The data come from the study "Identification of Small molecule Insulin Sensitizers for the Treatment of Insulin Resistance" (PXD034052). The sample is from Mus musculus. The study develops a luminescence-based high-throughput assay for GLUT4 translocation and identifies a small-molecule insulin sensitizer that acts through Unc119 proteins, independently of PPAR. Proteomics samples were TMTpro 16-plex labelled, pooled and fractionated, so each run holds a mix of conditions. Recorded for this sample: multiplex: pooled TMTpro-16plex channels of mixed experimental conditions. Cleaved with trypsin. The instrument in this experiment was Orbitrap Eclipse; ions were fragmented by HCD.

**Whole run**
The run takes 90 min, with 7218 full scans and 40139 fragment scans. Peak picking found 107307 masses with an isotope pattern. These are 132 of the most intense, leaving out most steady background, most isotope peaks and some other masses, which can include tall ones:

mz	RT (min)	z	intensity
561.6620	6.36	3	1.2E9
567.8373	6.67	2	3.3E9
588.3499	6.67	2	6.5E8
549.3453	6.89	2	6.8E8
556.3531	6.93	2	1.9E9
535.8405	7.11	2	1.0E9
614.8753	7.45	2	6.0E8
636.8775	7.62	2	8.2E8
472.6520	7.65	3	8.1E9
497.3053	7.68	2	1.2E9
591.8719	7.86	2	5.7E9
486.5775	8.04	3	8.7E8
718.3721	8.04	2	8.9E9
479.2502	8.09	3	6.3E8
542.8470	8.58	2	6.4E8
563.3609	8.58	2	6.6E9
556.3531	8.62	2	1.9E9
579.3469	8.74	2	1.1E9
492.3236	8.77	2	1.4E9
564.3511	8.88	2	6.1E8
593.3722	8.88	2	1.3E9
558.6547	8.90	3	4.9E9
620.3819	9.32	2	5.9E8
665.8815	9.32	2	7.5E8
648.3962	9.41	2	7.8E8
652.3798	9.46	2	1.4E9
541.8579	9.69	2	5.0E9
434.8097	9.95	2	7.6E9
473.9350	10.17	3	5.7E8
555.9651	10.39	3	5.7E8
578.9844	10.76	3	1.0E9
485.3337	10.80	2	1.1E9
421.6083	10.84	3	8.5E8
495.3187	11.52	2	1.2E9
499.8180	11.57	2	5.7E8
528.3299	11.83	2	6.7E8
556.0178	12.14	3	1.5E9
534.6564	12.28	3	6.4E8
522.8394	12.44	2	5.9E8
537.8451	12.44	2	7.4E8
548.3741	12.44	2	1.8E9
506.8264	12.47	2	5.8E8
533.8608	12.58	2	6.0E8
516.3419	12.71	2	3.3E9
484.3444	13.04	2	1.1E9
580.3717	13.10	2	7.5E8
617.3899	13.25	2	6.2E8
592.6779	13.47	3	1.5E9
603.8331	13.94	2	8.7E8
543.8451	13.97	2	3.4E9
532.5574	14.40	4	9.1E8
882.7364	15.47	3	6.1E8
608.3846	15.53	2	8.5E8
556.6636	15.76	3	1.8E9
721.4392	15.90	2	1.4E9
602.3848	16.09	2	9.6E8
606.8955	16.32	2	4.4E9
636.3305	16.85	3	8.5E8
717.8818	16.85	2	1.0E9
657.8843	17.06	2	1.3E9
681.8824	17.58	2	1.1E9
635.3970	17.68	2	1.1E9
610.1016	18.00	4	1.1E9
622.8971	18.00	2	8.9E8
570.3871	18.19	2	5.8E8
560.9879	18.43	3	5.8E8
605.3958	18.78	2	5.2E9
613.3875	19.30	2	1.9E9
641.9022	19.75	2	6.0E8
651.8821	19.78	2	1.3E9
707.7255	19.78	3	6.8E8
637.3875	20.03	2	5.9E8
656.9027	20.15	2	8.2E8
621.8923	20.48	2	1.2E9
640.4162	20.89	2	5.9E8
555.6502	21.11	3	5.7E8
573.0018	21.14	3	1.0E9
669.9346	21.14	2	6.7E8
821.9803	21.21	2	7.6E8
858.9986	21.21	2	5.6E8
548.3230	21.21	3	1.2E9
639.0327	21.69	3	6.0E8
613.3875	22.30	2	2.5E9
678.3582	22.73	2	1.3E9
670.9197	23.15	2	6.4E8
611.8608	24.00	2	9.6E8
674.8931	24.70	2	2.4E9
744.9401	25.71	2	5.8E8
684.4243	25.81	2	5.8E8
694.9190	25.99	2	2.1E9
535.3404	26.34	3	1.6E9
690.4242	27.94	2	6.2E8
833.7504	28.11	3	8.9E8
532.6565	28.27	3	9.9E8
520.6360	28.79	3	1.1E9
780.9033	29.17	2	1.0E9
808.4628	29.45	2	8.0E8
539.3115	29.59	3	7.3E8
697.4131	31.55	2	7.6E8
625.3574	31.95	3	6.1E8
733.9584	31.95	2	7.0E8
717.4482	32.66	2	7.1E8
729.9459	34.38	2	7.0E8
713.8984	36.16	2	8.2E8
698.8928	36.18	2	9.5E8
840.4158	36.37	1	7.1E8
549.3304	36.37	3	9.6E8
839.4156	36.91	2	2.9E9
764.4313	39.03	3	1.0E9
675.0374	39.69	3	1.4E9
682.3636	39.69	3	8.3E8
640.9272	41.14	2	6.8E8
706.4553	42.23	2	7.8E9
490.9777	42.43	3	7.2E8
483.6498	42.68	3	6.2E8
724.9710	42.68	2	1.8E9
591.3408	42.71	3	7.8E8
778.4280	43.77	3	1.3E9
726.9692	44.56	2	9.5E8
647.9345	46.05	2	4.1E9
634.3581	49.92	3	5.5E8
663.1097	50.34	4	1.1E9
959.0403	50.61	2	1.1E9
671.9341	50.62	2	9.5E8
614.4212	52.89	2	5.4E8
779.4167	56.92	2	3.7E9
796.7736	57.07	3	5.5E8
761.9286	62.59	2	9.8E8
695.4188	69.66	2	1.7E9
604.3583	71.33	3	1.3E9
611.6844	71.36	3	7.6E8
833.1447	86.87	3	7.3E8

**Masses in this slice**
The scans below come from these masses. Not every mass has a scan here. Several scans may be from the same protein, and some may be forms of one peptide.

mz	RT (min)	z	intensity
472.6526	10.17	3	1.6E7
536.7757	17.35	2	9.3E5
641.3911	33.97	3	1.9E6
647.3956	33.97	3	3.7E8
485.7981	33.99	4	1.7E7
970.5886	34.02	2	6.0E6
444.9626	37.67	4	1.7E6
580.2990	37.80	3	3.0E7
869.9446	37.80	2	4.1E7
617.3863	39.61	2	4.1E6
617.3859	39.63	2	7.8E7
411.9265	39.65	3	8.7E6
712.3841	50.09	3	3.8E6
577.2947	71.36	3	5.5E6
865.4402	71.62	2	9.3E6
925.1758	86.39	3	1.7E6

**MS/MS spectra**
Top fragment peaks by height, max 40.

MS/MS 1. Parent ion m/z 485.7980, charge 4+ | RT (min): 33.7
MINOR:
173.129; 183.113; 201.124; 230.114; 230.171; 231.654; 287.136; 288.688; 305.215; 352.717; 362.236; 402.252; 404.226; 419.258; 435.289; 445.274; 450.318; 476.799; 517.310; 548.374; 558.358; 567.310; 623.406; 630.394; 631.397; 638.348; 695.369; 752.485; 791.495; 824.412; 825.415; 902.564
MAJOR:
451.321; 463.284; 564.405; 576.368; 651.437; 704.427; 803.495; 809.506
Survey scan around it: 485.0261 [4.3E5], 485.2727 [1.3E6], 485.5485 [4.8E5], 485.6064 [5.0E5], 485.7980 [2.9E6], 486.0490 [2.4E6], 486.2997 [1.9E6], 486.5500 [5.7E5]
Best candidate: [TMTpro]-GTIQVVTQGTSLK[TMTpro] (prob. 0.99)
Ions assigned: 173.129 internal-VT-CO, 183.113 internal-VT-H2O, 201.124 internal-VT, 230.114 internal-TQ, 287.136 internal-TQG, 305.215 intact tag, 362.236 b1+, 435.289 a2+, 445.274 b2-H2O+, 451.321 y1+, 463.284 b2+, 548.374 a3+, 558.358 b3-H2O+, 564.405 y2+, 576.368 b3+, 651.437 y3+, 704.427 b4+, 752.485 y4+, 791.495 y5-H2O+, 803.495 b5+, 809.506 y5+, 902.564 b6+

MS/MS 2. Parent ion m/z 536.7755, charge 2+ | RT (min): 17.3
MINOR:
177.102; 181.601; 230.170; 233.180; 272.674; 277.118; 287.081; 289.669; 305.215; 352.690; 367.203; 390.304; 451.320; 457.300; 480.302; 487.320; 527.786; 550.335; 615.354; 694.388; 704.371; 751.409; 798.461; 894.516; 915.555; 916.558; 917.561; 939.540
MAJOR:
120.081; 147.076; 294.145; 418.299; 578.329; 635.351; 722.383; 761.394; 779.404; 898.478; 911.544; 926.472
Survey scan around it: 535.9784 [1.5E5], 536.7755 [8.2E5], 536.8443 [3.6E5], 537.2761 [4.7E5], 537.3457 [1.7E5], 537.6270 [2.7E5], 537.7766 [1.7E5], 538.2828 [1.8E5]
Best candidate: [TMTpro]-LC[Carbamidomethyl]GSGFQ (prob. 0.99)
Ions assigned: 120.081 immonium F, 147.076 y1+, 277.118 y2-NH3+, 294.145 y2+, 305.215 intact tag, 390.304 a1+, 418.299 b1+, 550.335 a2+, 578.329 b2+, 635.351 b3+, 694.388 a4+, 704.371 b4-H2O+, 722.383 b4+, 751.409 a5+, 761.394 b5-H2O+, 779.404 b5+, 898.478 a6+, 926.472 b6+

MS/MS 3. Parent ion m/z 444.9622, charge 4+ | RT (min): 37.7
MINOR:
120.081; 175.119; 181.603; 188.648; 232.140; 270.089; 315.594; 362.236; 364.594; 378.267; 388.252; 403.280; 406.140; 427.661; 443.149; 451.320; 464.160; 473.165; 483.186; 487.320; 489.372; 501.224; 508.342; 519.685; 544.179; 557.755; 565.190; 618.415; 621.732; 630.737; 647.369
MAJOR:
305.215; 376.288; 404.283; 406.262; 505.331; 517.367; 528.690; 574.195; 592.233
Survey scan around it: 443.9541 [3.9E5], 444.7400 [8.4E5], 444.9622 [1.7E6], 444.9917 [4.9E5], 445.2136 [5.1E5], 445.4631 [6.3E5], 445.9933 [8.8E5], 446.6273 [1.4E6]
Best candidate: [TMTpro]-VLISDSLDPC[Carbamidomethyl]C[Carbamidomethyl]R plus a calcium ion in place of two protons (+37.947 Da), site not determined (prob. 0.90)
Ions assigned: 175.119 y1+, 305.215 intact tag, 364.594 y5-NH3++, 376.288 a1+, 404.283 b1+, 464.160 y7-H2O++, 473.165 y7++, 489.372 a2+, 517.367 b2+, 565.190 y9-H2O++, 574.195 y9++, 592.233 y4+, 621.732 y10-H2O++, 630.737 y10++

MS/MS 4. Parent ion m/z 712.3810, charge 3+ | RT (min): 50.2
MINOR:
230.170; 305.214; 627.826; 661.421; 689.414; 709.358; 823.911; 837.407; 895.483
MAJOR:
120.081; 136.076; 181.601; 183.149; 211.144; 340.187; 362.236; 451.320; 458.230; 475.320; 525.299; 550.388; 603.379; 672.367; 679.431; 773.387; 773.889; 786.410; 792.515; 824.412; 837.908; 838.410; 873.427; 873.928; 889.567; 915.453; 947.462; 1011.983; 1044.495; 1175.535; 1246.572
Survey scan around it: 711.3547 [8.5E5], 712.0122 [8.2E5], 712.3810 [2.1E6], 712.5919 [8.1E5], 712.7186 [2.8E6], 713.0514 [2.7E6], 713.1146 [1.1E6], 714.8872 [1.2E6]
Best candidate: [TMTpro]-GYFNEEMAPIEVK[TMTpro] (prob. 0.99)
Ions assigned: 120.081 immonium F, 136.076 immonium Y, 183.149 internal-PI-CO, 211.144 internal-PI, 305.214 intact tag, 340.187 internal-PIE, 362.236 b1+, 451.320 y1+, 525.299 b2+, 550.388 y2+, 661.421 y3-H2O+, 672.367 b3+, 679.431 y3+, 786.410 b4+, 792.515 y4+, 889.567 y5+, 915.453 b5+, 1044.495 b6+, 1175.535 b7+, 1246.572 b8+

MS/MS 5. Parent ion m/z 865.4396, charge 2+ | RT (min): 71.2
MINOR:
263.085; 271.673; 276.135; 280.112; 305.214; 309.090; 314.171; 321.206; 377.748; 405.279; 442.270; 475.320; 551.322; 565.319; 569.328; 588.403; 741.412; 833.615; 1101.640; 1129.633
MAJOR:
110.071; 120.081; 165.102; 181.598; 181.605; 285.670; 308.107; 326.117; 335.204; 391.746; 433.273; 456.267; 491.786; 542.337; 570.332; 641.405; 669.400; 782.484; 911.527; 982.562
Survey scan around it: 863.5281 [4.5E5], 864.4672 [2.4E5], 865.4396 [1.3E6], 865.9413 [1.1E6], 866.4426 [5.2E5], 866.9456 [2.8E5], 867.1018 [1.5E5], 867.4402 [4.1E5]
Best candidate: [TMTpro]-QHVLEAFQFC[Carbamidomethyl]F (prob. 0.99)
Ions assigned: 110.071 immonium H, 120.081 immonium F, 276.135 internal-FQ, 305.214 intact tag, 308.107 y2-H2O+, 314.171 internal-LEA, 326.117 y2+, 405.279 a1+, 433.273 b1+, 456.267 b5++, 491.786 b6++, 542.337 a2+, 565.319 b7++, 570.332 b2+, 641.405 a3+, 669.400 b3+, 782.484 b4+, 911.527 b5+, 982.562 b6+, 1101.640 a7+, 1129.633 b7+

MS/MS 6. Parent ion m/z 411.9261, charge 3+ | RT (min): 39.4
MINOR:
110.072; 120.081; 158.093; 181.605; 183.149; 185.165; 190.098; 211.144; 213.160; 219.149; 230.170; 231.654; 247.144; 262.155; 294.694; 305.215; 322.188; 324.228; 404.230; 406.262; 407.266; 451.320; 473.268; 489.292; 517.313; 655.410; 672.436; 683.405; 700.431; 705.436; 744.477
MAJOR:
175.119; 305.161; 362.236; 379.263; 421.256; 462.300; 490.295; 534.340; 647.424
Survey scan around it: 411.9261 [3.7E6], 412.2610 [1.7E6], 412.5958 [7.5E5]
Best candidate: [TMTpro]-GQPLLVFR (prob. 0.99)
Ions assigned: 120.081 immonium F, 158.093 y1-NH3+, 175.119 y1+, 183.149 internal-PL-CO, 185.165 internal-LV-CO, 211.144 internal-PL, 213.160 internal-LV, 219.149 internal-VF-CO, 247.144 internal-VF, 305.161 y2-NH3+, 305.215 intact tag, 322.188 y2+, 324.228 internal-PLL, 362.236 b1+, 404.230 y3-NH3+, 421.256 y3+, 462.300 a2+, 473.268 b2-NH3+, 490.295 b2+, 517.313 y4-NH3+, 534.340 y4+, 647.424 y5+, 672.436 a4+, 683.405 b4-NH3+, 700.431 b4+, 744.477 y6+

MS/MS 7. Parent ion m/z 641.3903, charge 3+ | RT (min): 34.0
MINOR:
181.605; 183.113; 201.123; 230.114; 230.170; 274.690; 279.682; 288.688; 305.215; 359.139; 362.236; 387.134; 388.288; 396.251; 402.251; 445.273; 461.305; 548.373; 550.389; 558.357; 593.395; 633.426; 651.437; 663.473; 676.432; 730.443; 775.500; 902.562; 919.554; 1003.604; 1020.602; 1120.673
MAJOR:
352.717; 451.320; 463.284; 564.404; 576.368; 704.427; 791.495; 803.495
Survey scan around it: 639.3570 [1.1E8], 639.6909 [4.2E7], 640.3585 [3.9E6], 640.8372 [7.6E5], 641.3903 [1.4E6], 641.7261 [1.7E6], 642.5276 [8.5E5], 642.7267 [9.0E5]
Against scan 1, the neutral mass is about 18.01 Da lighter. The peaks in common include scan 1's b2+, b3+, b4+, b5+, b6+, y1+, y2+ and y3+. Shifted by that mass: scan 1's y5+ to 791.495.
Best candidate: [TMTpro]-GTIQVVTQGT[Dehydrated]SLK[TMTpro] (prob. 0.80); or [TMTpro]-GTIQVVTQGTS[Dehydrated]LK[TMTpro] (prob. 0.10)
Ions assigned under the best match: 183.113 internal-VT-H2O, 201.123 internal-VT, 230.114 internal-TQ, 305.215 intact tag, 362.236 b1+, 396.251 y5++, 445.273 b2-H2O+, 451.320 y1+, 463.284 b2+, 548.373 a3+, 558.357 b3-H2O+, 564.404 y2+, 576.368 b3+, 633.426 y3-H2O+, 651.437 y3+, 676.432 a4+, 704.427 b4+, 730.443 y11++, 775.500 a5+, 791.495 y5+, 803.495 b5+, 902.562 b6+, 919.554 y6+, 1003.604 b7+, 1020.602 y7+

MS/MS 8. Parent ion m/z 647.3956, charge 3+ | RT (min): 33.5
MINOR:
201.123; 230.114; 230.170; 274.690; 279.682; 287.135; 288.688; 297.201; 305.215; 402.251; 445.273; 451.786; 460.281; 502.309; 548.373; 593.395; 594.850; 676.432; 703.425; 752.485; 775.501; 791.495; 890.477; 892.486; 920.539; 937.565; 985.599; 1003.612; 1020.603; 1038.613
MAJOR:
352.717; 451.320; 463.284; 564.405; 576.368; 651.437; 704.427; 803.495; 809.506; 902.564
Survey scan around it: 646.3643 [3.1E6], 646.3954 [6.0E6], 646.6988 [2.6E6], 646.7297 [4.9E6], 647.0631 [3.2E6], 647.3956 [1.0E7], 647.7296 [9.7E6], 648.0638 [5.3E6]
Same neutral mass as scan 1, in a different charge state and at about the same time. The peaks in common include scan 1's b4+, b5+, b6+, y1+, y2+, y3+, y4+ and y5+.
Best candidate: [TMTpro]-GTIQVVTQGTSLK[TMTpro] (prob. 0.99)
Ions assigned: 201.123 internal-VT, 230.114 internal-TQ, 287.135 internal-TQG, 305.215 intact tag, 445.273 b2-H2O+, 451.320 y1+, 460.281 y6-H2O++, 463.284 b2+, 548.373 a3+, 564.405 y2+, 576.368 b3+, 651.437 y3+, 676.432 a4+, 704.427 b4+, 752.485 y4+, 775.501 a5+, 791.495 y5-H2O+, 803.495 b5+, 809.506 y5+, 902.564 b6+, 920.539 y6-NH3+, 937.565 y6+, 985.599 b7-H2O+, 1003.612 b7+, 1020.603 y7-H2O+, 1038.613 y7+

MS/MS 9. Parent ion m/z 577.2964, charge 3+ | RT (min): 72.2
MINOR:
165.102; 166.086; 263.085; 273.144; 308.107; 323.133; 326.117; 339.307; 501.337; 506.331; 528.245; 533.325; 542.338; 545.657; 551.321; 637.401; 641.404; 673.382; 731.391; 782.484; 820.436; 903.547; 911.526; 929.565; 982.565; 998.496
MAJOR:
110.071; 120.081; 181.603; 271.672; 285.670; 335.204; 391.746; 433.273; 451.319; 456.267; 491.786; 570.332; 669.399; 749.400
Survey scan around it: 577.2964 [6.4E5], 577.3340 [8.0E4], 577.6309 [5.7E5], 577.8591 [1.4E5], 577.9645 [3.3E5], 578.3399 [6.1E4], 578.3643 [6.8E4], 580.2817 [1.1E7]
The same neutral mass as scan 5, in a different charge state. Recurring here: scan 5's b2+, b3+, b4+, b5+, b5++, b6+, b6++ and y2+.
Best candidate: [TMTpro]-QHVLEAFQFC[Carbamidomethyl]F (prob. 0.99)
Ions assigned: 110.071 immonium H, 120.081 immonium F, 166.086 y1+, 285.670 b2++, 308.107 y2-H2O+, 326.117 y2+, 335.204 b3++, 391.746 b4++, 433.273 b1+, 456.267 b5++, 491.786 b6++, 542.338 a2+, 570.332 b2+, 641.404 a3+, 669.399 b3+, 782.484 b4+, 911.526 b5+, 982.565 b6+

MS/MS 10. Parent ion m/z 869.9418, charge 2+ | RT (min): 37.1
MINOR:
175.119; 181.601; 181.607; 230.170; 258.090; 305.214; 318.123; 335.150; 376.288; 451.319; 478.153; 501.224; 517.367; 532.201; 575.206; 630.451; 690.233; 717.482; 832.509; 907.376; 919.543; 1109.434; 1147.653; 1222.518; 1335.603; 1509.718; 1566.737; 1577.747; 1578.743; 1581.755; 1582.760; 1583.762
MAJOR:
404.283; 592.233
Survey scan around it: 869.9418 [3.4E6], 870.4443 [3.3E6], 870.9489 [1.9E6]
Relative to scan 3, the neutral mass is about 37.95 Da lighter. Recurring here: scan 3's b1+, b2+, y1+ and y4+.
Best candidate: [TMTpro]-VLISDSLDPC[Carbamidomethyl]C[Carbamidomethyl]R (prob. 0.99)
Ions assigned: 175.119 y1+, 258.090 internal-PC[Carbamidomethyl], 305.214 intact tag, 318.123 y2-NH3+, 335.150 y2+, 376.288 a1+, 404.283 b1+, 478.153 y3-NH3+, 517.367 b2+, 575.206 y4-NH3+, 592.233 y4+, 630.451 b3+, 690.233 y5-NH3+, 717.482 b4+, 832.509 b5+, 907.376 y7+, 919.543 b6+, 1109.434 y9+, 1147.653 b8+, 1222.518 y10+, 1335.603 y11+

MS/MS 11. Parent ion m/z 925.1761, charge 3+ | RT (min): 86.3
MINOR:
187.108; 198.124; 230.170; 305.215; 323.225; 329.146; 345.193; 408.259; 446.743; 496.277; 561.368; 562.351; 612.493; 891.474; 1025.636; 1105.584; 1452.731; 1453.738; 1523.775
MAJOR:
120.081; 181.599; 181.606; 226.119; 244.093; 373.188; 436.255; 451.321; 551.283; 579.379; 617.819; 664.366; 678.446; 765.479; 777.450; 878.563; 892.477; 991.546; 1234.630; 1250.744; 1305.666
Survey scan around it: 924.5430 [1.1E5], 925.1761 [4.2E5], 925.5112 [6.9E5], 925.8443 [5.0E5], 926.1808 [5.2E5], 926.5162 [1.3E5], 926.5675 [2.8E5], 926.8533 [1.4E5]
Best candidate: [TMTpro]-MDLIDVNEAFAPQFLSVQK[TMTpro] (prob. 0.99)
Ions assigned: 120.081 immonium F, 187.108 internal-SV, 198.124 internal-PQ-CO, 226.119 internal-PQ, 244.093 internal-NE, 305.215 intact tag, 329.146 internal-DVN, 373.188 internal-PQF, 408.259 a1+, 436.255 b1+, 451.321 y1+, 551.283 b2+, 561.368 y2-H2O+, 562.351 y2-NH3+, 579.379 y2+, 664.366 b3+, 678.446 y3+, 765.479 y4+, 777.450 b4+, 878.563 y5+, 892.477 b5+, 991.546 b6+, 1025.636 y6+, 1105.584 b7+, 1234.630 b8+, 1250.744 y8+, 1305.666 b9+, 1452.731 b10+, 1453.738 b10+ 13C, 1523.775 b11+

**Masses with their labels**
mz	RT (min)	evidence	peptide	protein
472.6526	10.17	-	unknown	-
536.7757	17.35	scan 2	[TMTpro]-LC[Carbamidomethyl]GSGFQ	Acaa2
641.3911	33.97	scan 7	[TMTpro]-GTIQVVTQGT[Dehydrated]SLK[TMTpro] (site uncertain)	Phgdh
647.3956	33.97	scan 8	[TMTpro]-GTIQVVTQGTSLK[TMTpro]	Phgdh
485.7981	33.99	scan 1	[TMTpro]-GTIQVVTQGTSLK[TMTpro]	Phgdh
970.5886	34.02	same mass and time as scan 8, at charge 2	[TMTpro]-GTIQVVTQGTSLK[TMTpro]	Phgdh
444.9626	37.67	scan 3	[TMTpro]-VLISDSLDPC[Carbamidomethyl]C[Carbamidomethyl]R + a calcium ion in place of two protons (+37.947 Da) (site open)	Phgdh
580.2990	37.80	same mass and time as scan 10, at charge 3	[TMTpro]-VLISDSLDPC[Carbamidomethyl]C[Carbamidomethyl]R	Phgdh
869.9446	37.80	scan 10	[TMTpro]-VLISDSLDPC[Carbamidomethyl]C[Carbamidomethyl]R	Phgdh
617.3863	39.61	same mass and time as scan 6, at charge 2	[TMTpro]-GQPLLVFR	Phgdh
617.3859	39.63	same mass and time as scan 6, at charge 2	[TMTpro]-GQPLLVFR	Phgdh
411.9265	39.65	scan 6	[TMTpro]-GQPLLVFR	Phgdh
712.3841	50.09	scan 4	[TMTpro]-GYFNEEMAPIEVK[TMTpro]	Acaa2
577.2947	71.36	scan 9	[TMTpro]-QHVLEAFQFC[Carbamidomethyl]F	Phgdh
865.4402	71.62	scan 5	[TMTpro]-QHVLEAFQFC[Carbamidomethyl]F	Phgdh
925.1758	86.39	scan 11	[TMTpro]-MDLIDVNEAFAPQFLSVQK[TMTpro]	Acaa2

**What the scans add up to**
- Scans 1, 3, 5, 6, 7, 8, 9 and 10: 4 peptides of D-3-phosphoglycerate dehydrogenase (Phgdh, Q61753). These scans cover residues 9-20, 352-364, 462-469 and 523-533 of its 533 residues.
- Scans 2, 4 and 11: 3 peptides of 3-ketoacyl-CoA thiolase, mitochondrial (Acaa2, Q8BWT1). These scans cover residues 91-97, 197-209 and 314-332 of its 397 residues.